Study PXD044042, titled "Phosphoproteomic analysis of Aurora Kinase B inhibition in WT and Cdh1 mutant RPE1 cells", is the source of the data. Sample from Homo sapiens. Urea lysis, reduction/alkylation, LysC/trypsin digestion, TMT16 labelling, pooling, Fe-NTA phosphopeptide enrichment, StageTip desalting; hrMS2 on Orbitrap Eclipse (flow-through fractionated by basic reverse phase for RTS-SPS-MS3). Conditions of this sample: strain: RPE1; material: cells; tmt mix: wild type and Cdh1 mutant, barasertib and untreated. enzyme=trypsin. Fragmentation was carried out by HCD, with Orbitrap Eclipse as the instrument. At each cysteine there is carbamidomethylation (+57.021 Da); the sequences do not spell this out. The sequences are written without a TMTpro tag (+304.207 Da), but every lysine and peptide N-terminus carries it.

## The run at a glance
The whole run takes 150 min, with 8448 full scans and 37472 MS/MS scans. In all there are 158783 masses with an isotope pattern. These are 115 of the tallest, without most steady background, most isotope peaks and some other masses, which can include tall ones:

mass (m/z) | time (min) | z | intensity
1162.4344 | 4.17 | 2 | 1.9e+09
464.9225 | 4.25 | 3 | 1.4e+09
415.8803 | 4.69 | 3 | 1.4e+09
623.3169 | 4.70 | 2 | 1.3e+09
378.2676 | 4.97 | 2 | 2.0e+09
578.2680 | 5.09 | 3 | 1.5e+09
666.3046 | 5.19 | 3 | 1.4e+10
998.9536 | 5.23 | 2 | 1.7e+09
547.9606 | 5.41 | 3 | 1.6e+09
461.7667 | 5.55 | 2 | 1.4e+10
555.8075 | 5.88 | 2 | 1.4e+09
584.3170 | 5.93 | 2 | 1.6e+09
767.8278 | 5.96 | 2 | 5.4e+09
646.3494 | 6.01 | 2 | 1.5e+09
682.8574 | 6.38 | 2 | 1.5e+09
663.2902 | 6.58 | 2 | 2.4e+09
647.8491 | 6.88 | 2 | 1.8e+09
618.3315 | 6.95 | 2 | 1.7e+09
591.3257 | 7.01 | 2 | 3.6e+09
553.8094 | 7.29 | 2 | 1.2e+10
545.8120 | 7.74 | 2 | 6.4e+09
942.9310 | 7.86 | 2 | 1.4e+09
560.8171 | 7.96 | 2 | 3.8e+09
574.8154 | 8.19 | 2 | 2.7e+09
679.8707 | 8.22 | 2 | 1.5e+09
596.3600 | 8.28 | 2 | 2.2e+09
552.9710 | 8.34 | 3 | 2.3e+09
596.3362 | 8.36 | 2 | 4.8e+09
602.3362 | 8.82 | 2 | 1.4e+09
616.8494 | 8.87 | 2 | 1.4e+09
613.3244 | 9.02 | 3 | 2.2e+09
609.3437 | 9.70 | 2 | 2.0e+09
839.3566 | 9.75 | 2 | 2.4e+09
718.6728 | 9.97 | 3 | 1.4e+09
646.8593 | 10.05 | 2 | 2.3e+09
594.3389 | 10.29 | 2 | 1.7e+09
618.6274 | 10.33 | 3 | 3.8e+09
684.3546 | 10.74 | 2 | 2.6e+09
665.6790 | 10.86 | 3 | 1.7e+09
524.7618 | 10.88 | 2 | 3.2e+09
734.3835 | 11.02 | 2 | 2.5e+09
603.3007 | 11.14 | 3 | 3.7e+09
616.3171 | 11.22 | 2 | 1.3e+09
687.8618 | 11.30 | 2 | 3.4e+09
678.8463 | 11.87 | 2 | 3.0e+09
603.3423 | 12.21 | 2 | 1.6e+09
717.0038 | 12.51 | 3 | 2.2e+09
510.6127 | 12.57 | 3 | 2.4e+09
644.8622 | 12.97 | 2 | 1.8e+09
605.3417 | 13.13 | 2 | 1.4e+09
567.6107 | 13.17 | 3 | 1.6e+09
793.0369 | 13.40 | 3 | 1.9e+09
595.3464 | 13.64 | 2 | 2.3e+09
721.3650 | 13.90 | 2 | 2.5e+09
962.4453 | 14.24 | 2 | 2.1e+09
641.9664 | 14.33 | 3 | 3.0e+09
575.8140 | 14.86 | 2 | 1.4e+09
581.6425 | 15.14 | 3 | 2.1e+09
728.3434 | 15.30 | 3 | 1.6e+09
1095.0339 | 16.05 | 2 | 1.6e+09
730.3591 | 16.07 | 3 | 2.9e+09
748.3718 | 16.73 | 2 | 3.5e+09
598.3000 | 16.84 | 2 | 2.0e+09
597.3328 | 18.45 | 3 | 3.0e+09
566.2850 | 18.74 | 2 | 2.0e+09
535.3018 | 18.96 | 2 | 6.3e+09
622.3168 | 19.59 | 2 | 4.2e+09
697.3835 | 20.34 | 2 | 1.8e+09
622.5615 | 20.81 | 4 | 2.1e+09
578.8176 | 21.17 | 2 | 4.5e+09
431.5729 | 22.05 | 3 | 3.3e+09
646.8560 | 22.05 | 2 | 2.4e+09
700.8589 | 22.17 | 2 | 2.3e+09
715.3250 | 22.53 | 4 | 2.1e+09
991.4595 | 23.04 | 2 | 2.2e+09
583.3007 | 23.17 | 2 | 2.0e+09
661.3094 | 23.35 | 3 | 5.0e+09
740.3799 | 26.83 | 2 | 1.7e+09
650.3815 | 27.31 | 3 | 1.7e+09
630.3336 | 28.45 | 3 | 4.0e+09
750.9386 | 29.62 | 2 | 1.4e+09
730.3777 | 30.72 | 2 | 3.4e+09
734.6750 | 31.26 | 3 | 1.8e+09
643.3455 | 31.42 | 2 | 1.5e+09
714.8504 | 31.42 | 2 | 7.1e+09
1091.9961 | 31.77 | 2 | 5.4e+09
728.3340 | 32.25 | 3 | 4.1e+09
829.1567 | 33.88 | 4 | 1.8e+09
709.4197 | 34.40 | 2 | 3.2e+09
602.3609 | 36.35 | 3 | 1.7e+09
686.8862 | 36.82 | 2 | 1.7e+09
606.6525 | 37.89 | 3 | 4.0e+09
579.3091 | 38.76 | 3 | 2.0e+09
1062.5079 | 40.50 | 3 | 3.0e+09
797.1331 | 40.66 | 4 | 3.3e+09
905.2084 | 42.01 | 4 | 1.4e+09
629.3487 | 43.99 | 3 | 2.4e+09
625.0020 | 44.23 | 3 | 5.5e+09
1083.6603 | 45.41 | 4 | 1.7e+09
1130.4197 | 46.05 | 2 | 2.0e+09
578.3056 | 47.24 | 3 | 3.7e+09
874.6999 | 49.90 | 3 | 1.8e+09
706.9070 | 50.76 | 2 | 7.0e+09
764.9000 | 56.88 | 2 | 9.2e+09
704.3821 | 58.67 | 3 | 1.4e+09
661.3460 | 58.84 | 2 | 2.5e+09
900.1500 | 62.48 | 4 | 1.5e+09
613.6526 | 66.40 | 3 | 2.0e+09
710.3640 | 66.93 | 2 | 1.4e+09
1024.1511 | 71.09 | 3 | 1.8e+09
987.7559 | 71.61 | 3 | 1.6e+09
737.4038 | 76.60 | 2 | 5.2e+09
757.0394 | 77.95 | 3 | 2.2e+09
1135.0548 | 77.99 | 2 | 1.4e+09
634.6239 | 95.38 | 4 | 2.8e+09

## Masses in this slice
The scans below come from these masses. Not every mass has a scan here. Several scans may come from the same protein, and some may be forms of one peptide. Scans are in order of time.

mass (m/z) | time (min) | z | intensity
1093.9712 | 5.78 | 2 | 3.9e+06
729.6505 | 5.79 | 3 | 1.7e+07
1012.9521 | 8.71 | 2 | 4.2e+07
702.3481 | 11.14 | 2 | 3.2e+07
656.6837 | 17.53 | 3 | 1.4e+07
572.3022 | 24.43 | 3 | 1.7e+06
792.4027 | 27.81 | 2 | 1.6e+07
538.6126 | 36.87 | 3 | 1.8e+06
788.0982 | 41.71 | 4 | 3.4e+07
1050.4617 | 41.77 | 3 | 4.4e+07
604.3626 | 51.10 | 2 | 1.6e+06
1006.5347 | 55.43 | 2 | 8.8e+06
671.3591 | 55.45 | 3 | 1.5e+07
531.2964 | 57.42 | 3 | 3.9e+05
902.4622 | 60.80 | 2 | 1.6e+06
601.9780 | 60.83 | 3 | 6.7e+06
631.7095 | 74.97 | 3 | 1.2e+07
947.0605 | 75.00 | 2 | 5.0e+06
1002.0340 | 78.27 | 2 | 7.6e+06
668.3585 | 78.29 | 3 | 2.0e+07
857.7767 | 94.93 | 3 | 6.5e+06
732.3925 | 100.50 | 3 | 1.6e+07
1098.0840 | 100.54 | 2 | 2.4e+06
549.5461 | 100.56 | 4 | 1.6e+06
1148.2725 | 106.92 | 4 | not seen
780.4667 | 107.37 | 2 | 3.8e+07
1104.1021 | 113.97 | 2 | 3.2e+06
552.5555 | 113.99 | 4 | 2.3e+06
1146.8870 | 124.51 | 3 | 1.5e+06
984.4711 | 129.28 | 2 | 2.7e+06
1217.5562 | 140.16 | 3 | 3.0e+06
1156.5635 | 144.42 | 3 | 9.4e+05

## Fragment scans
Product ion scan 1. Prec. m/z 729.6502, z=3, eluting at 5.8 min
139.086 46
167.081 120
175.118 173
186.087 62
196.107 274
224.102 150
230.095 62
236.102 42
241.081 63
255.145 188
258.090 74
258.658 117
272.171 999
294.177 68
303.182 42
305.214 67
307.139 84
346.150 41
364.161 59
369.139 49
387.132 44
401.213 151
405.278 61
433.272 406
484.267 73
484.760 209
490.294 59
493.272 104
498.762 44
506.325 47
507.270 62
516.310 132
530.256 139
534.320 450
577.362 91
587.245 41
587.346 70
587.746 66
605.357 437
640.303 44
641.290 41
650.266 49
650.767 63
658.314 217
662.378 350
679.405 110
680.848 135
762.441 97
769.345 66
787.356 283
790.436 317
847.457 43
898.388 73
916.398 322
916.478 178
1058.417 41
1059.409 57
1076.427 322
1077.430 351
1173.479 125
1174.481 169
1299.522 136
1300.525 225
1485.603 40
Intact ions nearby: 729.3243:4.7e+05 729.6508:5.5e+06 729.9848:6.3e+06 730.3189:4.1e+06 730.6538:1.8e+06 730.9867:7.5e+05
Call: QTAGQGS[+79.9663]PCEEQEEPR
Assignment confidence: confident, 99%
Runners-up: nothing close
Identified fragments: [(175.12, "y1"), (186.09, "internal GQ"), (230.10, "internal PC-CO"), (255.15, "y2-NH3"), (258.09, "internal PC"), (272.17, "y2"), (305.21, "intact tag"), (387.13, "internal PCE"), (401.21, "y3"), (405.28, "a1"), (433.27, "b1"), (506.33, "a2"), (516.31, "b2-H2O"), (530.26, "y4"), (534.32, "b2"), (577.36, "a3"), (587.25, "y9++"), (587.35, "b3-H2O"), (605.36, "b3"), (640.30, "y5-H2O"), (641.29, "y5-NH3"), (650.27, "y11-H3PO4++"), (650.77, "y11-H3PO4++ 13C"), (658.31, "y5"), (662.38, "b4"), (762.44, "a5"), (769.35, "y6-H2O"), (787.36, "y6"), (790.44, "b5"), (847.46, "b6"), (898.39, "y7-H2O"), (916.40, "y7"), (916.48, "b7-H3PO4"), (1058.42, "y8-H2O"), (1059.41, "y8-NH3"), (1076.43, "y8"), (1077.43, "y8 13C"), (1173.48, "y9"), (1174.48, "y9 13C"), (1299.52, "y11-H3PO4")]

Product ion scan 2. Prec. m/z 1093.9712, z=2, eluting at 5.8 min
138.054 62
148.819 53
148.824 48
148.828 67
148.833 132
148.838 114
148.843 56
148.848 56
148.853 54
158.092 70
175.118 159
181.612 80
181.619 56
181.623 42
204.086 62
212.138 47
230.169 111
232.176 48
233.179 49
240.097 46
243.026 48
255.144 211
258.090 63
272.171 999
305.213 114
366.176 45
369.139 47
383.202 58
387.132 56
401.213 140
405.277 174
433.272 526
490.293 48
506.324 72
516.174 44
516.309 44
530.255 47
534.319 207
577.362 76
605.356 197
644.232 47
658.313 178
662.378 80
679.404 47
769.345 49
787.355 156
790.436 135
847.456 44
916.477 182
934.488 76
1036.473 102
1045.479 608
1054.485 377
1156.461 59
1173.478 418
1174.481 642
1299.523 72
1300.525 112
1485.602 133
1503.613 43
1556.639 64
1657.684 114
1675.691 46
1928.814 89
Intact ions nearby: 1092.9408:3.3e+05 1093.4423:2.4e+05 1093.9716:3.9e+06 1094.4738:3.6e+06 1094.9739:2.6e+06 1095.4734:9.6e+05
The same neutral mass as scan 1, in a different charge state and at about the same time. Recurring here: scan 1's b6, y1, y2, y3, y4, y5, y6 and y9.
Call: QTAGQGS[+79.9663]PCEEQEEPR
Assignment confidence: confident, 99%
Runners-up: nothing close
Identified fragments: [(158.09, "y1-NH3"), (175.12, "y1"), (255.14, "y2-NH3"), (258.09, "internal PC"), (272.17, "y2"), (305.21, "intact tag"), (383.20, "y3-H2O"), (387.13, "internal PCE"), (401.21, "y3"), (405.28, "a1"), (433.27, "b1"), (506.32, "a2"), (516.17, "internal PCEE"), (516.31, "b2-H2O"), (530.26, "y4"), (534.32, "b2"), (577.36, "a3"), (605.36, "b3"), (644.23, "internal PCEEQ"), (658.31, "y5"), (662.38, "b4"), (769.35, "y6-H2O"), (787.36, "y6"), (790.44, "b5"), (847.46, "b6"), (916.48, "b7-H3PO4"), (1156.46, "y9-NH3"), (1173.48, "y9"), (1299.52, "y11-H3PO4"), (1300.53, "y11-H3PO4 13C"), (1657.68, "b12")]

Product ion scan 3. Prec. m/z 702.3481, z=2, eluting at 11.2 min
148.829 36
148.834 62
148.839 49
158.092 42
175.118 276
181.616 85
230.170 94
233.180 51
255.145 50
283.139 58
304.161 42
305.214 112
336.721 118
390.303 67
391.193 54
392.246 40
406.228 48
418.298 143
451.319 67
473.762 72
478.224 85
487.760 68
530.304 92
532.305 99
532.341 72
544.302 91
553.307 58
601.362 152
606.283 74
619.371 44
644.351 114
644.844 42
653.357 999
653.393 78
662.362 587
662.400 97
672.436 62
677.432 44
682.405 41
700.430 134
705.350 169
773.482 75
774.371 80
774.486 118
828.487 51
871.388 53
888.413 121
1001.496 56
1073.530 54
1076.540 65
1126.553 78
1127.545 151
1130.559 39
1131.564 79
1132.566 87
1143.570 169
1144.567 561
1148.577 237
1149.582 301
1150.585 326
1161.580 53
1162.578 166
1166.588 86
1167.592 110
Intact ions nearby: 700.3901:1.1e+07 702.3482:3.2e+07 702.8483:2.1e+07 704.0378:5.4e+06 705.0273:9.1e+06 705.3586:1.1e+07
Call: LNS[+79.9663]VQSSER
Assignment confidence: confident, 99%
Runners-up: nothing close
Identified fragments: [(158.09, "y1-NH3"), (175.12, "y1"), (304.16, "y2"), (305.21, "intact tag"), (390.30, "a1"), (391.19, "y3"), (418.30, "b1"), (478.22, "y4"), (532.34, "b2"), (601.36, "b3-H3PO4"), (606.28, "y5"), (653.36, "prec-H3PO4++"), (700.43, "b4-H3PO4"), (705.35, "y6"), (774.37, "y7-H3PO4"), (828.49, "b5-H3PO4"), (888.41, "y8-H3PO4")]

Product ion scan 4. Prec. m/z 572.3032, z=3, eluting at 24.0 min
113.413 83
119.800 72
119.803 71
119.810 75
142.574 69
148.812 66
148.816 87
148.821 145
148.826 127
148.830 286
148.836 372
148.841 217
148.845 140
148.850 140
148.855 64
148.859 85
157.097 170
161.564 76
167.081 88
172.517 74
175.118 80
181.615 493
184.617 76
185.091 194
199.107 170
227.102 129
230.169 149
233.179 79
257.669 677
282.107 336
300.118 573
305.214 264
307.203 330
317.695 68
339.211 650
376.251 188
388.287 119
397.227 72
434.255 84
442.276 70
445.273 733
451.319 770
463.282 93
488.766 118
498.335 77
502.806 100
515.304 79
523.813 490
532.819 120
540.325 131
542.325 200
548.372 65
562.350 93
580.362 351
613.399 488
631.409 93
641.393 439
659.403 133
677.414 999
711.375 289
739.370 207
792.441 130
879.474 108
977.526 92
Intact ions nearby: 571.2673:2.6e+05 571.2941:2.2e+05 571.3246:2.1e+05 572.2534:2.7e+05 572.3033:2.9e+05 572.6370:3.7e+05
Call: AS[+79.9663]PVPSDPEK
Assignment confidence: confident, 99%
Runners-up: nothing close
Identified fragments: [(282.11, "internal PSD-H2O"), (300.12, "internal PSD"), (305.21, "intact tag"), (339.21, "y3++"), (376.25, "b1"), (445.27, "b2-H3PO4"), (451.32, "y1"), (488.77, "y6++"), (542.33, "b3-H3PO4"), (562.35, "y2-H2O"), (580.36, "y2"), (641.39, "b4-H3PO4"), (659.40, "y3-H2O"), (677.41, "y3"), (711.38, "a4"), (739.37, "b4"), (792.44, "y4"), (879.47, "y5")]

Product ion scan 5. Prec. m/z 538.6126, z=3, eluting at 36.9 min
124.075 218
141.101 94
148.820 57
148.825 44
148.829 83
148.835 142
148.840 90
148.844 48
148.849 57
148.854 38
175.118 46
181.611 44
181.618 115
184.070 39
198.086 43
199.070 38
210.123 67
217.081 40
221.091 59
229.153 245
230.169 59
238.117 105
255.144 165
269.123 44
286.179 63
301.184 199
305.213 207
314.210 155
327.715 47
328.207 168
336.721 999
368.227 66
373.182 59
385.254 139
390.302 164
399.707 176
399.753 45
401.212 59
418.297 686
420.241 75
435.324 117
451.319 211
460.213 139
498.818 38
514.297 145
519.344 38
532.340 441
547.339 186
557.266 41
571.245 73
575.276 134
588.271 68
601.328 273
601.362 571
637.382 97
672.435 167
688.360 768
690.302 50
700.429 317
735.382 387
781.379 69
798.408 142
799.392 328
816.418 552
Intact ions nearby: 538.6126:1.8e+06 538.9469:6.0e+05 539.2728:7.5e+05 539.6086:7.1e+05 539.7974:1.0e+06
Compared with scan 3, this peptide measures about 210.13 Da heavier. The peaks in common include scan 3's b1 and b2. Moved by the same mass: scan 3's y1 to 385.25 (y3 here), y2 to 514.30 (y4 here), y3 to 601.33 (y5 here), y4 to 688.36 (y6 here), y5 to 816.42 (y7 here).
Call: LNS[+79.9663]VQSSERPL
Assignment confidence: confident, 99%
Runners-up: nothing close
Identified fragments: [(199.07, "internal SE-H2O"), (217.08, "internal SE"), (229.15, "y2"), (305.21, "intact tag"), (368.23, "y3-NH3"), (373.18, "internal SER"), (385.25, "y3"), (390.30, "a1"), (399.71, "y7-H2O++"), (418.30, "b1"), (460.21, "internal SSER"), (514.30, "y4"), (532.34, "b2"), (601.33, "y5"), (601.36, "b3-H3PO4"), (688.36, "y6"), (700.43, "b4-H3PO4"), (781.38, "b4-NH3"), (798.41, "b4"), (799.39, "y7-NH3"), (816.42, "y7")]

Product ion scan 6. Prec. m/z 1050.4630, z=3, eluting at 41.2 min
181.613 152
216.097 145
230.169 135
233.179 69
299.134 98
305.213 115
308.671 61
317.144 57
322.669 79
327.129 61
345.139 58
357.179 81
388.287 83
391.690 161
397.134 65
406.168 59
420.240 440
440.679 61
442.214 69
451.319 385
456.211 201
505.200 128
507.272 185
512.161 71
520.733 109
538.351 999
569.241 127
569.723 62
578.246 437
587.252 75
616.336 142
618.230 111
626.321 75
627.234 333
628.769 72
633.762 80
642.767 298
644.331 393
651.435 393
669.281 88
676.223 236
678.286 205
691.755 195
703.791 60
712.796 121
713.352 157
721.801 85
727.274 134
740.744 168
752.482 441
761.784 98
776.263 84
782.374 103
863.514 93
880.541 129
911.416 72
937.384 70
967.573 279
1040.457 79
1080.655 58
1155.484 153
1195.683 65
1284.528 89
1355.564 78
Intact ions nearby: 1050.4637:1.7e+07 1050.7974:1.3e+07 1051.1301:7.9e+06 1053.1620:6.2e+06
Call: DSHS[+79.9663]S[+79.9663]EEDEASSQTDLSQTISK
Assignment confidence: confident, 99%
Runners-up: nothing close
Identified fragments: [(216.10, "internal SQ"), (299.13, "internal SQT-H2O"), (305.21, "intact tag"), (317.14, "internal SQT"), (322.67, "b3++"), (327.13, "internal QTD-H2O"), (345.14, "internal QTD"), (357.18, "b4-H3PO4++"), (406.17, "b4++"), (420.24, "b1"), (440.68, "b5-H3PO4++"), (451.32, "y1"), (505.20, "b6-H3PO4++"), (507.27, "b2"), (538.35, "y2"), (569.72, "b7-H3PO4++"), (616.34, "a3"), (626.32, "b3-H2O"), (627.23, "b8-H3PO4++"), (644.33, "b3"), (651.44, "y3"), (676.22, "b8++"), (691.76, "b9-H3PO4++"), (713.35, "b4-H3PO4"), (727.27, "b10-H3PO4++"), (740.74, "b9++"), (752.48, "y4"), (776.26, "b10++"), (863.51, "y5-NH3"), (880.54, "y5"), (967.57, "y6"), (1080.66, "y7"), (1195.68, "y8")]

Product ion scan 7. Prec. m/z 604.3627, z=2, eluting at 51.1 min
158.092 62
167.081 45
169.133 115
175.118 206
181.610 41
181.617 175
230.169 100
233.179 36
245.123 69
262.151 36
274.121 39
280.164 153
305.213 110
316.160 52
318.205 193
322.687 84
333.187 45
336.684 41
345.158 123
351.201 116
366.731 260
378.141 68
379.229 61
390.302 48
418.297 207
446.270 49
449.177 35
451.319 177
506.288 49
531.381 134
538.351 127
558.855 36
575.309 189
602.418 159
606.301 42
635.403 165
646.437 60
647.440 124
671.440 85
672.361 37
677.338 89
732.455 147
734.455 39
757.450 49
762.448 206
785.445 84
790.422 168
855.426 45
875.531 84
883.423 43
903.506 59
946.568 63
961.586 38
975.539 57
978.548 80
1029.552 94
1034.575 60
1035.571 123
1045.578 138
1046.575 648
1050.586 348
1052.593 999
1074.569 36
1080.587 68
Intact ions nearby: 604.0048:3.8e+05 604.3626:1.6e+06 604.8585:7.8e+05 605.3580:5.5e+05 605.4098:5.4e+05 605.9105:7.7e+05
Call: LLACIASR
Assignment confidence: confident, 99%
Runners-up: nothing close
Identified fragments: [(158.09, "y1-NH3"), (175.12, "y1"), (245.12, "y2-NH3"), (262.15, "y2"), (305.21, "intact tag"), (316.16, "y3-NH3"), (333.19, "y3"), (345.16, "internal LAC"), (390.30, "a1"), (418.30, "b1"), (446.27, "y4"), (531.38, "b2"), (602.42, "b3"), (606.30, "y5"), (677.34, "y6"), (734.46, "a4"), (762.45, "b4"), (790.42, "y7"), (875.53, "b5"), (946.57, "b6")]

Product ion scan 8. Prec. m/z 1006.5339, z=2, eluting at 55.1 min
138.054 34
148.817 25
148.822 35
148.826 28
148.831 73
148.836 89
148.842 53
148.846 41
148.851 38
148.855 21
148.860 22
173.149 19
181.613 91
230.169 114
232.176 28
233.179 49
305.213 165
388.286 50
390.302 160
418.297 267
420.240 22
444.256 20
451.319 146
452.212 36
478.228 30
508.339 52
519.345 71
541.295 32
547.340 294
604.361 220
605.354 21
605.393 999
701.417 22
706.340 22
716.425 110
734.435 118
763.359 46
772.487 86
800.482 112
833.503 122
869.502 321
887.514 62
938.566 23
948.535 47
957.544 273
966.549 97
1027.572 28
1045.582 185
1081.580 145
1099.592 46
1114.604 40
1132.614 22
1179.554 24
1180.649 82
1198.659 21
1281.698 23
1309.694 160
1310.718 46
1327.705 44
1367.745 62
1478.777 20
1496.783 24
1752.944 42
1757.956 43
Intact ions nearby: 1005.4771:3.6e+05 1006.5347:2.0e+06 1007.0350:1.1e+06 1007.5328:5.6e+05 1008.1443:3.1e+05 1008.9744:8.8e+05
Call: LEGPVS[+79.9663]PDVEPGK
Assignment confidence: confident, 99%
Runners-up: nothing close
Identified fragments: [(305.21, "intact tag"), (390.30, "a1"), (418.30, "b1"), (451.32, "y1"), (508.34, "y2"), (519.35, "a2"), (547.34, "b2"), (604.36, "b3"), (605.39, "y3"), (701.42, "b4"), (716.43, "y4-H2O"), (734.44, "y4"), (772.49, "a5"), (800.48, "b5"), (833.50, "y5"), (869.50, "b6-H3PO4"), (948.54, "y6"), (957.54, "prec-H3PO4++"), (966.55, "b7-H3PO4"), (1027.57, "y7-H2O"), (1045.58, "y7"), (1081.58, "b8-H3PO4"), (1114.60, "y8-H3PO4"), (1179.55, "b8"), (1180.65, "b9-H3PO4"), (1309.69, "b10-H3PO4"), (1310.72, "y10-H3PO4"), (1367.75, "y11-H3PO4"), (1496.78, "y12-H3PO4")]

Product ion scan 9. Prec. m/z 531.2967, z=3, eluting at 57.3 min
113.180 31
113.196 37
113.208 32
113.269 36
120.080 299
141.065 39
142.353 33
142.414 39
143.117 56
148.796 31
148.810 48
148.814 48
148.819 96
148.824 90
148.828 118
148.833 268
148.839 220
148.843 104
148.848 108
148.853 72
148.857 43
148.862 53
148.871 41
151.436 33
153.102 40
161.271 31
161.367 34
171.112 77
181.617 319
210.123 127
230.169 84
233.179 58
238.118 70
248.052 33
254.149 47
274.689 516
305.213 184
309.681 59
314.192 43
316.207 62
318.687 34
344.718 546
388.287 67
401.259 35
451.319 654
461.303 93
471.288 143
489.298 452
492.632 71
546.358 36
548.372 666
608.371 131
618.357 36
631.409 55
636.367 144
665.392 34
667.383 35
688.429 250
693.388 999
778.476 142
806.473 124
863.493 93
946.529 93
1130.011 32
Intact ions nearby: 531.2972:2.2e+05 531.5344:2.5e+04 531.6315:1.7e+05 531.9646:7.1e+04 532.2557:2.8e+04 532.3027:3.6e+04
Call: PSFGLGT[+79.9663]PK
Assignment confidence: confident, 99%
Runners-up: nothing close
Identified fragments: [(120.08, "F immonium"), (143.12, "internal GL-CO"), (171.11, "internal GL"), (274.69, "y2++"), (305.21, "intact tag"), (316.21, "y3-H3PO4++"), (344.72, "y4-H3PO4++"), (401.26, "y5-H3PO4++"), (451.32, "y1"), (461.30, "a2"), (471.29, "b2-H2O"), (489.30, "b2"), (548.37, "y2"), (608.37, "a3"), (618.36, "b3-H2O"), (631.41, "y3-H3PO4"), (636.37, "b3"), (665.39, "a4"), (688.43, "y4-H3PO4"), (693.39, "b4"), (778.48, "a5"), (806.47, "b5"), (863.49, "b6"), (946.53, "b7-H3PO4")]

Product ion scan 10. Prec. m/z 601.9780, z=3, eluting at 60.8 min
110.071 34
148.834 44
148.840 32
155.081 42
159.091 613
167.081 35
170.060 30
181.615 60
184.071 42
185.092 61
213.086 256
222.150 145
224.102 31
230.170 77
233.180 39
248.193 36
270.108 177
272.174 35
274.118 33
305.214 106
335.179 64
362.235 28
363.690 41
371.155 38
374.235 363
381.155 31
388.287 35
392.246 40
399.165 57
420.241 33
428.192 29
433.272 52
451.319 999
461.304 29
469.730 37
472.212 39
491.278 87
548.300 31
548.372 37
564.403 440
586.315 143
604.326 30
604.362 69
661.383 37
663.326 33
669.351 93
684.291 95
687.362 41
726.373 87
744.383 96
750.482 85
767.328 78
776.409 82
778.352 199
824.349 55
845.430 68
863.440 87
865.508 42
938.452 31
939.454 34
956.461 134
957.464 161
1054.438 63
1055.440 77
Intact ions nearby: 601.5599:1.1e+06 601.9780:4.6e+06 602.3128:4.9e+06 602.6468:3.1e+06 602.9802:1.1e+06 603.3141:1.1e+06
Call: S[+79.9663]PDTGPDWLK
Assignment confidence: confident, 99%
Runners-up: nothing close
Identified fragments: [(155.08, "internal GP"), (159.09, "W immonium"), (185.09, "internal PD-CO"), (213.09, "internal PD"), (270.11, "internal GPD"), (305.21, "intact tag"), (371.16, "internal PDTG"), (399.17, "internal PDW"), (451.32, "y1"), (472.21, "b1"), (564.40, "y2"), (586.32, "b3-H3PO4"), (684.29, "b3"), (687.36, "b4-H3PO4"), (744.38, "b5-H3PO4"), (750.48, "y3"), (767.33, "b4-H2O"), (824.35, "b5-H2O"), (865.51, "y4"), (956.46, "b7-H3PO4"), (957.46, "b7-H3PO4 13C"), (1054.44, "b7"), (1055.44, "b7 13C")]

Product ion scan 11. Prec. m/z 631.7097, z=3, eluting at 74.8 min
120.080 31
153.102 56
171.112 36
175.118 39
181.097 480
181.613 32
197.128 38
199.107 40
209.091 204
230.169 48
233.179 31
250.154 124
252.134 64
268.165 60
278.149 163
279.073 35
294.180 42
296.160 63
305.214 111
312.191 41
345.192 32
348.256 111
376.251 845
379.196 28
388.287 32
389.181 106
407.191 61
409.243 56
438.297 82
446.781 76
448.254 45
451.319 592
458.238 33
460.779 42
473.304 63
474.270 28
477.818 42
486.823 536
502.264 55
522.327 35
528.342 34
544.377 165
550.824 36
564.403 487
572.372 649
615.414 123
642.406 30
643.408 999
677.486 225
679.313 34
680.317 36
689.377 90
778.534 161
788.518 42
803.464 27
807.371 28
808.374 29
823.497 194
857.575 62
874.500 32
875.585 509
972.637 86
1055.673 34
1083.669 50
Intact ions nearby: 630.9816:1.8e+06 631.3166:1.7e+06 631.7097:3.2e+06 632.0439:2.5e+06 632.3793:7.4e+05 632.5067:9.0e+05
Call: APVAPT[+79.9663]PPTLIK
Assignment confidence: confident, 99%
Runners-up: nothing close
Identified fragments: [(171.11, "internal VA"), (181.10, "internal PT-H2O"), (197.13, "internal PV"), (199.11, "internal PT"), (268.17, "internal PVA"), (278.15, "internal PPT-H2O"), (279.07, "internal PT[+79.9663]"), (294.18, "internal PTL-H2O"), (296.16, "internal PPT"), (305.21, "intact tag"), (312.19, "internal PTL"), (348.26, "a1"), (376.25, "b1"), (409.24, "internal PPTL"), (438.30, "y5++"), (451.32, "y1"), (473.30, "b2"), (477.82, "y6-H2O++"), (486.82, "y6++"), (522.33, "internal PPTLI"), (528.34, "y7-H3PO4++"), (544.38, "a3"), (564.40, "y2"), (572.37, "b3"), (615.41, "a4"), (643.41, "b4"), (677.49, "y3"), (778.53, "y4"), (823.50, "b6-H3PO4"), (857.58, "y5-H2O"), (875.59, "y5"), (972.64, "y6"), (1055.67, "y7-H3PO4")]

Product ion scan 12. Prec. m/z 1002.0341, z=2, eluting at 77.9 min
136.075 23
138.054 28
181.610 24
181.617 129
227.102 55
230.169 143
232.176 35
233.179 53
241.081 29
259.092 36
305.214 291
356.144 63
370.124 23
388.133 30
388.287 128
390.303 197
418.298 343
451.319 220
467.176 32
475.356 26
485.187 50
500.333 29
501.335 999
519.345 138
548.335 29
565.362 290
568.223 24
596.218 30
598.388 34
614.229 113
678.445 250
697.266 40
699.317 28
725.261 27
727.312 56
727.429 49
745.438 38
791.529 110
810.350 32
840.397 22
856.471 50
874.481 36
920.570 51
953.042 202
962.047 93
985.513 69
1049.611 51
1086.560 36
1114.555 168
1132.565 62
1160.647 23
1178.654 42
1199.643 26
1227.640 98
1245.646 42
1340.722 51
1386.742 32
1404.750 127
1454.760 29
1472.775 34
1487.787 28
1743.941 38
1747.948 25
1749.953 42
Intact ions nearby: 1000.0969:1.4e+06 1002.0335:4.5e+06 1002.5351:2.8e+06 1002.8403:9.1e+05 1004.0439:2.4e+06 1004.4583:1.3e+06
Call: LT[+79.9663]PEEEEILNK
Assignment confidence: confident, 99%
Runners-up: nothing close
Identified fragments: [(227.10, "internal PE"), (241.08, "internal EE-H2O"), (259.09, "internal EE"), (305.21, "intact tag"), (356.14, "internal PEE"), (370.12, "internal EEE-H2O"), (388.13, "internal EEE"), (390.30, "a1"), (418.30, "b1"), (451.32, "y1"), (485.19, "internal PEEE"), (501.34, "b2-H3PO4"), (548.34, "y2-NH3"), (565.36, "y2"), (598.39, "b3-H3PO4"), (614.23, "internal PEEEE"), (678.45, "y3"), (727.31, "internal PEEEEI"), (727.43, "b4-H3PO4"), (791.53, "y4"), (856.47, "b5-H3PO4"), (920.57, "y5"), (953.04, "prec-H3PO4++"), (985.51, "b6-H3PO4"), (1049.61, "y6"), (1114.56, "b7-H3PO4"), (1160.65, "y7-H2O"), (1178.65, "y7"), (1227.64, "b8-H3PO4"), (1340.72, "b9-H3PO4"), (1386.74, "y9-H2O"), (1404.75, "y9"), (1454.76, "b10-H3PO4"), (1487.79, "y10-H3PO4")]

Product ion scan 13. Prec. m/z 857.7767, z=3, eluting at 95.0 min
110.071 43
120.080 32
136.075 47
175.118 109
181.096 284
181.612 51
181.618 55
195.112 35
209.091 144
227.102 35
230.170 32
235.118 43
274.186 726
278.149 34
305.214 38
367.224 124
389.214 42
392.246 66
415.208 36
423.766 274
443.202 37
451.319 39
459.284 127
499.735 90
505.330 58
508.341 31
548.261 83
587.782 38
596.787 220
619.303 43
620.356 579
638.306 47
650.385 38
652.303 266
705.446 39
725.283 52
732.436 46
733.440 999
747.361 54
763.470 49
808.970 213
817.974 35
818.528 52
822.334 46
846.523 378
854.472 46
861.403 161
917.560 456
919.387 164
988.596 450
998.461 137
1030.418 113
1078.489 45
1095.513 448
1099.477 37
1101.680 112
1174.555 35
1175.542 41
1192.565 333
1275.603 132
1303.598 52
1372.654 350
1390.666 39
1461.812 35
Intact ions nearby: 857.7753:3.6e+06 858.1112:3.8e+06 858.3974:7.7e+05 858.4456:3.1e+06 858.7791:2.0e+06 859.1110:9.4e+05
Call: SLDLLAALPT[+79.9663]PPHNQTEDVR
Assignment confidence: confident, 99%
Runners-up: nothing close
Identified fragments: [(110.07, "H immonium"), (175.12, "y1"), (195.11, "y3++"), (235.12, "internal PH"), (274.19, "y2"), (305.21, "intact tag"), (389.21, "y3"), (392.25, "b1"), (499.74, "y8++"), (505.33, "b2"), (548.26, "y9++"), (587.78, "y10-H2O++"), (596.79, "y10++"), (619.30, "y5"), (620.36, "b3"), (638.31, "y11-H3PO4++"), (705.45, "a4"), (733.44, "b4"), (747.36, "y6"), (818.53, "a5"), (846.52, "b5"), (861.40, "y7"), (917.56, "b6"), (988.60, "b7"), (998.46, "y8"), (1078.49, "y9-NH3"), (1095.51, "y9"), (1101.68, "b8"), (1174.56, "y10-H2O"), (1175.54, "y10-NH3"), (1192.57, "y10"), (1275.60, "y11-H3PO4"), (1372.65, "y12-H3PO4")]

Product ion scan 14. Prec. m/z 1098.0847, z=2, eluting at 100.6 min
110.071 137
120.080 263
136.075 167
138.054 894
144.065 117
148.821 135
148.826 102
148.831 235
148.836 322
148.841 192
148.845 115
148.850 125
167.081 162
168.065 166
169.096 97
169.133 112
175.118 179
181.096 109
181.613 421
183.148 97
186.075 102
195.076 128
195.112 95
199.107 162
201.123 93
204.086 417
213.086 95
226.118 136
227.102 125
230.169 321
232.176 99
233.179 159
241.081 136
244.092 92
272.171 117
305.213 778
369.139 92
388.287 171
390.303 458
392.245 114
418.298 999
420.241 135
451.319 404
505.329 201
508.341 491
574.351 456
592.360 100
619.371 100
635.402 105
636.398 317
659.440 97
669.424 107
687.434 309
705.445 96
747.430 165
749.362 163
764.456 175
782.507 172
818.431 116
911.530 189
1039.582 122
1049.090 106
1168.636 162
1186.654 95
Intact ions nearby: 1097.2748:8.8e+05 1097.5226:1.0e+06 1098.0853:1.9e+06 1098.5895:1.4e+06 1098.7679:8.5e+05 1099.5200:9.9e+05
Call: ISS[+79.9663]LLEEQFQQGK
Assignment confidence: confident, 99%
Runners-up: nothing close
Identified fragments: [(120.08, "F immonium"), (305.21, "intact tag"), (390.30, "a1"), (418.30, "b1"), (451.32, "y1"), (505.33, "b2"), (508.34, "y2"), (574.35, "b3-H3PO4"), (619.37, "y3-NH3"), (636.40, "y3"), (687.43, "b4-H3PO4"), (747.43, "y4-NH3"), (764.46, "y4"), (911.53, "y5"), (1039.58, "y6"), (1049.09, "prec-H3PO4++"), (1168.64, "y7"), (1186.65, "b8-H3PO4")]

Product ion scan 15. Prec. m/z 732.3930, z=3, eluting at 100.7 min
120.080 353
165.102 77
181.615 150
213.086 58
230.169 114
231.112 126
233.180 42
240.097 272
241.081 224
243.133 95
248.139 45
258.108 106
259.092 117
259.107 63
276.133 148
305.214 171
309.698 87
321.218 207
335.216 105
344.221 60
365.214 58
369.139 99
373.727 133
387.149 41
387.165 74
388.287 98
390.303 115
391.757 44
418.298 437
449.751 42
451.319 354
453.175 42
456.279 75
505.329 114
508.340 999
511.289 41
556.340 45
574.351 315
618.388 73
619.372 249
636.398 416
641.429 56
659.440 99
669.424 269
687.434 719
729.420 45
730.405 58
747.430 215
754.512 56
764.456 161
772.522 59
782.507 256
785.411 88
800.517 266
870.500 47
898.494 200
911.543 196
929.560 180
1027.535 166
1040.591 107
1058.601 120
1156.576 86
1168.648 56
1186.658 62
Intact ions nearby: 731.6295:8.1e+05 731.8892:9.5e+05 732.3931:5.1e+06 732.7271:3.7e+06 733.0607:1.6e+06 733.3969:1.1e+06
The same neutral mass as scan 14, at another charge and at about the same time. The peaks in common include that scan's b1, b2, y1, y2, y3 and y4.
Call: ISS[+79.9663]LLEEQFQQGK
Assignment confidence: confident, 98%
Runners-up: nothing close
Identified fragments: [(120.08, "F immonium"), (240.10, "internal EQ-H2O"), (241.08, "internal EE-H2O"), (243.13, "internal LE"), (248.14, "internal QF-CO"), (258.11, "internal EQ"), (259.09, "internal EE"), (276.13, "internal QF"), (305.21, "intact tag"), (369.14, "internal EEQ-H2O"), (387.15, "internal EEQ"), (390.30, "a1"), (418.30, "b1"), (451.32, "y1"), (505.33, "b2"), (508.34, "y2"), (574.35, "b3-H3PO4"), (618.39, "y3-H2O"), (619.37, "y3-NH3"), (636.40, "y3"), (687.43, "b4-H3PO4"), (747.43, "y4-NH3"), (764.46, "y4"), (785.41, "b4"), (800.52, "b5-H3PO4"), (870.50, "a5"), (898.49, "b5"), (929.56, "b6-H3PO4"), (1027.54, "b6"), (1058.60, "b7-H3PO4"), (1156.58, "b7"), (1186.66, "b8-H3PO4")]

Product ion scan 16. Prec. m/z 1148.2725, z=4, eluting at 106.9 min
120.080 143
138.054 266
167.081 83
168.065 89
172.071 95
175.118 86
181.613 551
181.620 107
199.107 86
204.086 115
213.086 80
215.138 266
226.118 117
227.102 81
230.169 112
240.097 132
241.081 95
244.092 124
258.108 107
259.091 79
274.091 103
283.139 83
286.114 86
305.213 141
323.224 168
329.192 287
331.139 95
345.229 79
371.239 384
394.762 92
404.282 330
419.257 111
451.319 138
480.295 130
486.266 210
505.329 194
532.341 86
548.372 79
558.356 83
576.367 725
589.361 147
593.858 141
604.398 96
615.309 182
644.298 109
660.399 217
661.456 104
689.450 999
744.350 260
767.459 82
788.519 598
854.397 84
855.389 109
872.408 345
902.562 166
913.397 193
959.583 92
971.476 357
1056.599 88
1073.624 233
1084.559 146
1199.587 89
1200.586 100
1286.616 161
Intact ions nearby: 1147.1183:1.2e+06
Call: VTALVNGNIEQMGNGFQDLQDDSS[+79.9663]EEQSDIVQEEDRPV
Assignment confidence: tentative, 45%
Runners-up: VTALVNGNIEQMGNGFQDLQDDS[+79.9663]SEEQSDIVQEEDRPV - tentative, 40%
The fragments leave the site open.
Identified fragments for the first candidate: [(120.08, "F immonium"), (172.07, "internal NG"), (215.14, "y2"), (240.10, "internal EQ-H2O"), (241.08, "internal EE-H2O"), (244.09, "internal QD"), (258.11, "internal EQ"), (259.09, "internal EE"), (286.11, "internal NGN"), (305.21, "intact tag"), (371.24, "y3"), (404.28, "b1"), (486.27, "y4"), (505.33, "b2"), (548.37, "a3"), (558.36, "b3-H2O"), (576.37, "b3"), (615.31, "y5"), (661.46, "a4"), (689.45, "b4"), (744.35, "y6"), (788.52, "b5"), (854.40, "y7-H2O"), (855.39, "y7-NH3"), (872.41, "y7"), (902.56, "b6"), (959.58, "b7"), (971.48, "y8"), (1056.60, "b8-NH3"), (1073.62, "b8"), (1084.56, "y9"), (1199.59, "y10"), (1200.59, "y10 13C"), (1286.62, "y11")]

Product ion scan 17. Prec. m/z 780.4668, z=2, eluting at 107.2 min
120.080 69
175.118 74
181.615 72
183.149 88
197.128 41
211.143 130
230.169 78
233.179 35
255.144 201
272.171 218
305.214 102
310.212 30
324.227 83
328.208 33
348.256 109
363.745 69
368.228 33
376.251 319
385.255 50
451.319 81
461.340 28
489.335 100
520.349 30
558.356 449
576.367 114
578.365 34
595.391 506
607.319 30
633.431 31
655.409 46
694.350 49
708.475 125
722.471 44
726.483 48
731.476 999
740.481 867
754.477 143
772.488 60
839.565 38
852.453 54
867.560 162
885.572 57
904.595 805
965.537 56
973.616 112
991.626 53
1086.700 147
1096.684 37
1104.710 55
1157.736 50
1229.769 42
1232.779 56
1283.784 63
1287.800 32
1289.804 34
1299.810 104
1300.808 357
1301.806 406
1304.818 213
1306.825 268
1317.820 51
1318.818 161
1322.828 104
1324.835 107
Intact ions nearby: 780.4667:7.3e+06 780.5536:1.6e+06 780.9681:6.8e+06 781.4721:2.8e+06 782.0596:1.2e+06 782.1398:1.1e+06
Call: ALS[+79.9663]PVIPLIPR
Assignment confidence: confident, 99%
Runners-up: nothing close
Identified fragments: [(175.12, "y1"), (183.15, "internal IP-CO"), (197.13, "internal PV"), (211.14, "internal IP"), (255.14, "y2-NH3"), (272.17, "y2"), (305.21, "intact tag"), (310.21, "internal PVI"), (324.23, "internal IPL"), (348.26, "a1"), (368.23, "y3-NH3"), (376.25, "b1"), (385.26, "y3"), (461.34, "a2"), (489.34, "b2"), (520.35, "internal PVIPL"), (558.36, "b3-H3PO4"), (578.37, "y5-NH3"), (595.39, "y5"), (633.43, "internal PVIPLI"), (655.41, "b4-H3PO4"), (708.48, "y6"), (731.48, "prec-H3PO4++"), (754.48, "b5-H3PO4"), (852.45, "b5"), (867.56, "b6-H3PO4"), (904.60, "y8"), (965.54, "b6"), (973.62, "y9-H3PO4"), (1086.70, "y10-H3PO4")]

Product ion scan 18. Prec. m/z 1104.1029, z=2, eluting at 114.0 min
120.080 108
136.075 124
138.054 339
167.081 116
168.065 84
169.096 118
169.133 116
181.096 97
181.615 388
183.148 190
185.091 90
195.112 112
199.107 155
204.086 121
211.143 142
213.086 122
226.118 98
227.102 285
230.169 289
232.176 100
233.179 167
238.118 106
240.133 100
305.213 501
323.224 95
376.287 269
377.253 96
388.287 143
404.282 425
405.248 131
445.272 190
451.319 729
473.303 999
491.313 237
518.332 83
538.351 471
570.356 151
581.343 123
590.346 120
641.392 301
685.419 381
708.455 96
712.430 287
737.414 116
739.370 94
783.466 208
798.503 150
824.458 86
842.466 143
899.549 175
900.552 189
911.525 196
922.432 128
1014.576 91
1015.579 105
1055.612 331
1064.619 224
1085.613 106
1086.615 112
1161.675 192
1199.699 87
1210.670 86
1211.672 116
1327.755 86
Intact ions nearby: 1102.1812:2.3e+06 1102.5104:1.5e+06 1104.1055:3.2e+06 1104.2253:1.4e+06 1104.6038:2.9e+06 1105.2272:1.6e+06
Call: VS[+79.9663]PAAAQLADTLFSK
Assignment confidence: confident, 99%
Runners-up: nothing close
Identified fragments: [(120.08, "F immonium"), (169.10, "internal PA"), (240.13, "internal PAA"), (305.21, "intact tag"), (376.29, "a1"), (404.28, "b1"), (451.32, "y1"), (473.30, "b2-H3PO4"), (538.35, "y2"), (570.36, "b3-H3PO4"), (641.39, "b4-H3PO4"), (685.42, "y3"), (712.43, "b5-H3PO4"), (739.37, "b4"), (783.47, "b6-H3PO4"), (798.50, "y4"), (899.55, "y5"), (900.55, "y5 13C"), (911.53, "b7-H3PO4"), (1014.58, "y6"), (1015.58, "y6 13C"), (1085.61, "y7"), (1086.62, "y7 13C"), (1210.67, "b10-H3PO4"), (1211.67, "b10-H3PO4 13C")]

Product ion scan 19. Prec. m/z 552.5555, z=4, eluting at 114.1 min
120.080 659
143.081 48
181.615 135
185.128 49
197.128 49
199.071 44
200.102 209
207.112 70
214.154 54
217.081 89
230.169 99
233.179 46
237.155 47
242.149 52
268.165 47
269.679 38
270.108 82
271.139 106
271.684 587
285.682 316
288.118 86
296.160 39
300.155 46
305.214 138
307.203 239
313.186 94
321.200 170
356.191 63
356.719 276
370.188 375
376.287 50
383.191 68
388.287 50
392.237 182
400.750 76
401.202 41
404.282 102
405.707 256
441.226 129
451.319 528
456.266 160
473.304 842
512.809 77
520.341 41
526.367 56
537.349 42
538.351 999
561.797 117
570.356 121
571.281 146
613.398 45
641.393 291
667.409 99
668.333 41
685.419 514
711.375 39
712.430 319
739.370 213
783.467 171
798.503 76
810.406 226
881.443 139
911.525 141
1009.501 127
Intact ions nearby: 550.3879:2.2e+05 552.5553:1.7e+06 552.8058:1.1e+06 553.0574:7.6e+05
The same neutral mass as scan 18, at another charge and at about the same time. The peaks in common include that scan's b1, b4, y1, y2, y3 and y4.
Call: VS[+79.9663]PAAAQLADTLFSK
Assignment confidence: confident, 99%
Runners-up: nothing close
Identified fragments: [(120.08, "F immonium"), (143.08, "internal AA"), (185.13, "internal LA"), (199.07, "internal DT-H2O"), (200.10, "internal AQ"), (214.15, "internal QL-CO"), (217.08, "internal DT"), (242.15, "internal QL"), (269.68, "y2++"), (270.11, "internal ADT-H2O"), (271.14, "internal AAQ"), (288.12, "internal ADT"), (300.16, "internal LAD"), (305.21, "intact tag"), (313.19, "internal AQL"), (376.29, "a1"), (401.20, "internal LADT"), (404.28, "b1"), (451.32, "y1"), (473.30, "b2-H3PO4"), (520.34, "y2-H2O"), (538.35, "y2"), (570.36, "b3-H3PO4"), (571.28, "b2"), (641.39, "b4-H3PO4"), (667.41, "y3-H2O"), (668.33, "b3"), (685.42, "y3"), (711.38, "a4"), (712.43, "b5-H3PO4"), (739.37, "b4"), (783.47, "b6-H3PO4"), (798.50, "y4"), (810.41, "b5"), (881.44, "b6"), (911.53, "b7-H3PO4"), (1009.50, "b7")]

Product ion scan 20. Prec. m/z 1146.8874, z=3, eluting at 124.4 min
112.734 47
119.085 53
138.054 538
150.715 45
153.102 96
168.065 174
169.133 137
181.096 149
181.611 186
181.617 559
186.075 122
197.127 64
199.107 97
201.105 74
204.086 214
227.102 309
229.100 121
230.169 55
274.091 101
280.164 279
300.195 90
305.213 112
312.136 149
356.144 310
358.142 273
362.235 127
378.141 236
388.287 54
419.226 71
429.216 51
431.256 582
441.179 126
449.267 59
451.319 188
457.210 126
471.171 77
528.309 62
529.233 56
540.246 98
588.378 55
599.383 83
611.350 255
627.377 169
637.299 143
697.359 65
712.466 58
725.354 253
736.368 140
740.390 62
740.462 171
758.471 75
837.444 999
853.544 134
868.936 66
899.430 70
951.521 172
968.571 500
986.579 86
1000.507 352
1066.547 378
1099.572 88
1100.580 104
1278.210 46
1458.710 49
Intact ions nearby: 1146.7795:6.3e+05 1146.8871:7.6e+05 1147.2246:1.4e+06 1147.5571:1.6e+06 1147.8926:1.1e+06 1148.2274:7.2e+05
Call: GS[+79.9663]PVLLDPEELAPVT[+79.9663]PMEVYPECK
Assignment confidence: confident, 99%
Runners-up: nothing close
Identified fragments: [(169.13, "internal PV-CO"), (197.13, "internal PV"), (199.11, "internal PE-CO"), (201.11, "internal PM-CO"), (227.10, "internal PE"), (229.10, "internal PM"), (305.21, "intact tag"), (356.14, "internal PEE"), (358.14, "internal PME"), (362.24, "b1"), (378.14, "internal PVT[+79.9663]"), (419.23, "y4++"), (431.26, "b2-H3PO4"), (451.32, "y1"), (457.21, "internal PMEV"), (471.17, "internal DPEE"), (528.31, "b3-H3PO4"), (529.23, "b2"), (611.35, "y2"), (627.38, "b4-H3PO4"), (697.36, "a4"), (725.35, "b4"), (740.39, "y3"), (740.46, "b5-H3PO4"), (837.44, "y4"), (853.54, "b6-H3PO4"), (951.52, "b6"), (968.57, "b7-H3PO4"), (1000.51, "y5"), (1066.55, "b7"), (1099.57, "y6"), (1100.58, "y6 13C")]

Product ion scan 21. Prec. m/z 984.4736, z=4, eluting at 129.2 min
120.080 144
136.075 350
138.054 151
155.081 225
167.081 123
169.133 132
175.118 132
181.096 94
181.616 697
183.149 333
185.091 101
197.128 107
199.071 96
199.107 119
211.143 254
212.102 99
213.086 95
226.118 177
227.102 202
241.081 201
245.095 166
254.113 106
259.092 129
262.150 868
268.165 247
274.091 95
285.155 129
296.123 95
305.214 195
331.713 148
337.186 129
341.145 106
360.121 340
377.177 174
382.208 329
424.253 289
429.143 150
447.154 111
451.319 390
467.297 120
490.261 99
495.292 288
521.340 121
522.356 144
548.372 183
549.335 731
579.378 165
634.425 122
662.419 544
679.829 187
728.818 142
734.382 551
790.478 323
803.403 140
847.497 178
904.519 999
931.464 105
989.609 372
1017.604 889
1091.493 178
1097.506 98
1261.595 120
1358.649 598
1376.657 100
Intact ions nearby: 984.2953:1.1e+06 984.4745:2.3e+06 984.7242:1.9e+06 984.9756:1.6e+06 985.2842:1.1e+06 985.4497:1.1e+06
Call: PFLQGGLPLGNLPSSSPM[+15.9949]DSYPGLCQS[+79.9663]PFLDSR
Assignment confidence: confident, 99%
Runners-up: nothing close
Identified fragments: [(120.08, "F immonium"), (136.08, "Y immonium"), (155.08, "internal PG"), (167.08, "internal PS-H2O"), (175.12, "y1"), (183.15, "internal LP-CO"), (185.09, "internal PS"), (211.14, "internal LP"), (245.10, "internal PM[+15.9949]"), (262.15, "y2"), (268.17, "internal GLP"), (285.16, "internal LGN"), (305.21, "intact tag"), (360.12, "internal PM[+15.9949]D"), (377.18, "y3"), (382.21, "internal PLGN"), (447.15, "internal SPM[+15.9949]D"), (490.26, "y4"), (495.29, "internal PLGNL"), (521.34, "a2"), (549.34, "b2"), (634.43, "a3"), (662.42, "b3"), (679.83, "y12-H3PO4++"), (728.82, "y12++"), (734.38, "y6"), (790.48, "b4"), (803.40, "y7-H3PO4"), (847.50, "b5"), (904.52, "b6"), (931.46, "y8-H3PO4"), (989.61, "a7"), (1017.60, "b7"), (1091.49, "y9-H3PO4"), (1261.60, "y11-H3PO4"), (1358.65, "y12-H3PO4")]

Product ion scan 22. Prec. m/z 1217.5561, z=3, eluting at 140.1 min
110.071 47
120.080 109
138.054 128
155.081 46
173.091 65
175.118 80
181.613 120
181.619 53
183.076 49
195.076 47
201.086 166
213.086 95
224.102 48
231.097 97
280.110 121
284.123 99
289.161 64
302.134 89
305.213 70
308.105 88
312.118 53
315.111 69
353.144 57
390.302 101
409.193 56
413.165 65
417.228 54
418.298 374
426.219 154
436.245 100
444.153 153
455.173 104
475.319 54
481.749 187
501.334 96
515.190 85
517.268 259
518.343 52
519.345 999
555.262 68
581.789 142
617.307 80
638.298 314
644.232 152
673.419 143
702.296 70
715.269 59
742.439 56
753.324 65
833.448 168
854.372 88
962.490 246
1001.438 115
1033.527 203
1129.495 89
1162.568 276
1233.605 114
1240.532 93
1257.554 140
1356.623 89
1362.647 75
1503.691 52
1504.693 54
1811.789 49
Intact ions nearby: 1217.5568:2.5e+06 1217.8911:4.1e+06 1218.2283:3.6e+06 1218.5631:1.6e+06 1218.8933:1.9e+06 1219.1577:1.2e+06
Call: LTPGCEAEAETEAICFFVQQFTDM[+15.9949]EHNR
Assignment confidence: confident, 99%
Runners-up: nothing close
Identified fragments: [(110.07, "H immonium"), (120.08, "F immonium"), (155.08, "internal PG"), (173.09, "internal EA-CO"), (175.12, "y1"), (183.08, "internal EA-H2O"), (201.09, "internal EA"), (213.09, "internal ET-H2O"), (231.10, "internal ET"), (280.11, "internal CF-CO"), (284.12, "internal AET-H2O"), (289.16, "y2"), (302.13, "internal AET"), (305.21, "intact tag"), (308.11, "internal CF"), (315.11, "internal PGC"), (390.30, "a1"), (409.19, "y3-NH3"), (418.30, "b1"), (426.22, "y3"), (444.15, "internal PGCE"), (455.17, "internal CFF"), (501.33, "b2-H2O"), (515.19, "internal PGCEA"), (519.35, "b2"), (555.26, "y4"), (638.30, "y5-CH4SO"), (644.23, "internal PGCEAE"), (673.42, "b4"), (702.30, "y5"), (753.32, "y6-CH4SO"), (833.45, "b5"), (854.37, "y7-CH4SO"), (962.49, "b6"), (1001.44, "y8-CH4SO"), (1033.53, "b7"), (1129.50, "y9-CH4SO"), (1162.57, "b8"), (1233.61, "b9"), (1257.55, "y10-CH4SO"), (1356.62, "y11-CH4SO"), (1362.65, "b10"), (1503.69, "y12-CH4SO"), (1504.69, "y12-CH4SO 13C")]

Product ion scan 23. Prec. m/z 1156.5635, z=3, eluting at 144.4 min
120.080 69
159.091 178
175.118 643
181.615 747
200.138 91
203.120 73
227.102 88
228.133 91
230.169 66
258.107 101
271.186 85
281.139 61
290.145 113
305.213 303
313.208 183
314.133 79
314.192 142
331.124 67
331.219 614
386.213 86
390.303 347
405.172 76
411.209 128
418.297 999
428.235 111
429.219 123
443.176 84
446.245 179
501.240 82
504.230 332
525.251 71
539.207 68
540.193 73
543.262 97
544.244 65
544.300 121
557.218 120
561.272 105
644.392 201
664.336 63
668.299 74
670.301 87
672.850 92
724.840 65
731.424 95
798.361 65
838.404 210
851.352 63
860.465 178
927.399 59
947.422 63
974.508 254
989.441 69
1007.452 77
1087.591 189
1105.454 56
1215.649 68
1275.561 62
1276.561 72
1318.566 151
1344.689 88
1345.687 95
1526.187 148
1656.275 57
Call: LPESENLQEFWDNLIGGVDMVTDDDRR
Assignment confidence: confident, 99%
Runners-up: nothing close
Identified fragments: [(120.08, "F immonium"), (159.09, "W immonium"), (175.12, "y1"), (200.14, "internal NL-CO"), (227.10, "internal PE"), (228.13, "internal NL"), (258.11, "internal QE"), (281.14, "y4++"), (305.21, "intact tag"), (313.21, "y2-H2O"), (314.13, "internal PES"), (314.19, "y2-NH3"), (331.12, "internal SEN"), (331.22, "y2"), (390.30, "a1"), (405.17, "internal QEF"), (418.30, "b1"), (428.24, "y3-H2O"), (429.22, "y3-NH3"), (443.18, "internal PESE"), (446.25, "y3"), (504.23, "y8++"), (543.26, "y4-H2O"), (544.24, "y4-NH3"), (557.22, "internal PESEN"), (561.27, "y4"), (644.39, "b3"), (668.30, "y12++"), (670.30, "internal PESENL"), (724.84, "y13++"), (731.42, "b4"), (838.40, "y15++"), (860.47, "b5"), (974.51, "b6"), (989.44, "y8-H2O"), (1007.45, "y8"), (1087.59, "b7"), (1105.45, "y9-NH3"), (1215.65, "b8"), (1318.57, "y12-NH3"), (1344.69, "b9"), (1345.69, "b9 13C")]

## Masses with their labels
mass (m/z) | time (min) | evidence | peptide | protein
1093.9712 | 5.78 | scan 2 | QTAGQGS[+79.9663]PCEEQEEPR | KMT2D
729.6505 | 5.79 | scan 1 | QTAGQGS[+79.9663]PCEEQEEPR | KMT2D
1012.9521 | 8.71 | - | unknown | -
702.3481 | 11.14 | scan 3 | LNS[+79.9663]VQSSER | FASN
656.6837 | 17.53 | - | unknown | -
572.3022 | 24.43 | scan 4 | AS[+79.9663]PVPSDPEK | KMT2D
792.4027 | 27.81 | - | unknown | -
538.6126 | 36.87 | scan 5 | LNS[+79.9663]VQSSERPL | FASN
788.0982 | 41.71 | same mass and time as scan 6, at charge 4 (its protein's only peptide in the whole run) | DSHS[+79.9663]S[+79.9663]EEDEASSQTDLSQTISK | TOR1AIP1 (rests on one peptide)
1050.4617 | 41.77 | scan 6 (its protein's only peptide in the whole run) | DSHS[+79.9663]S[+79.9663]EEDEASSQTDLSQTISK | TOR1AIP1 (rests on one peptide)
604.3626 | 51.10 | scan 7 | LLACIASR | RPS8
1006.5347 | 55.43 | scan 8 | LEGPVS[+79.9663]PDVEPGK | KMT2D
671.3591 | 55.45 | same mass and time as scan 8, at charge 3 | LEGPVS[+79.9663]PDVEPGK | KMT2D
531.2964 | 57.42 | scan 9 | PSFGLGT[+79.9663]PK | KMT2D
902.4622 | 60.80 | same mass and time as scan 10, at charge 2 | S[+79.9663]PDTGPDWLK | KMT2D
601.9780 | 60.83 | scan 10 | S[+79.9663]PDTGPDWLK | KMT2D
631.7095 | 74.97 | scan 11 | APVAPT[+79.9663]PPTLIK | KMT2D
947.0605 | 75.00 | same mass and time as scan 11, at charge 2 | APVAPT[+79.9663]PPTLIK | KMT2D
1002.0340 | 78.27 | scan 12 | LT[+79.9663]PEEEEILNK | RPS8
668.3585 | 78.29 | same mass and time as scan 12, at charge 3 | LT[+79.9663]PEEEEILNK | RPS8
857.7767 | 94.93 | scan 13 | SLDLLAALPT[+79.9663]PPHNQTEDVR | KMT2D
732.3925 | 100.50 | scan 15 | ISS[+79.9663]LLEEQFQQGK | RPS8
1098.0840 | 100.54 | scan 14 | ISS[+79.9663]LLEEQFQQGK | RPS8
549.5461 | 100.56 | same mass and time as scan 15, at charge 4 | ISS[+79.9663]LLEEQFQQGK | RPS8
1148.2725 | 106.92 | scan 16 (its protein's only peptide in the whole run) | VTALVNGNIEQMGNGFQDLQDDSS[+79.9663]EEQSDIVQEEDRPV (site uncertain) | VSIG10 (rests on one peptide)
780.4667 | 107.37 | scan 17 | ALS[+79.9663]PVIPLIPR | KMT2D
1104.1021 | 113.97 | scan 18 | VS[+79.9663]PAAAQLADTLFSK | KMT2D
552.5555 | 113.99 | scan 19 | VS[+79.9663]PAAAQLADTLFSK | KMT2D
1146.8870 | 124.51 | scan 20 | GS[+79.9663]PVLLDPEELAPVT[+79.9663]PMEVYPECK | KMT2D
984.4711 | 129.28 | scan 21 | PFLQGGLPLGNLPSSSPM[+15.9949]DSYPGLCQS[+79.9663]PFLDSR | KMT2D
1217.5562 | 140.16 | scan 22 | LTPGCEAEAETEAICFFVQQFTDM[+15.9949]EHNR | FASN
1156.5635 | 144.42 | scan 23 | LPESENLQEFWDNLIGGVDMVTDDDRR | FASN

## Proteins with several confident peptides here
- Scans 1, 2, 4, 8, 9, 10, 11, 13, 17, 18, 19, 20 and 21: 11 peptides of Histone-lysine N-methyltransferase 2D (KMT2D, O14686). These scans cover residues 1150-1201, 1666-1678, 1797-1805, 1853-1862, 1924-1956, 4358-4372, 4673-4692, 4736-4746 and 4849-4858 of its 5537 residues.
- Scans 3, 5, 22 and 23: 4 peptides of Fatty acid synthase (FASN, P49327). These scans cover residues 13-39, 2234-2244 and 2355-2382 of its 2511 residues.
- Scans 7, 12, 14 and 15: 3 peptides of Small ribosomal subunit protein eS8 (RPS8, P62241). These scans cover residues 129-139 and 158-178 of its 208 residues.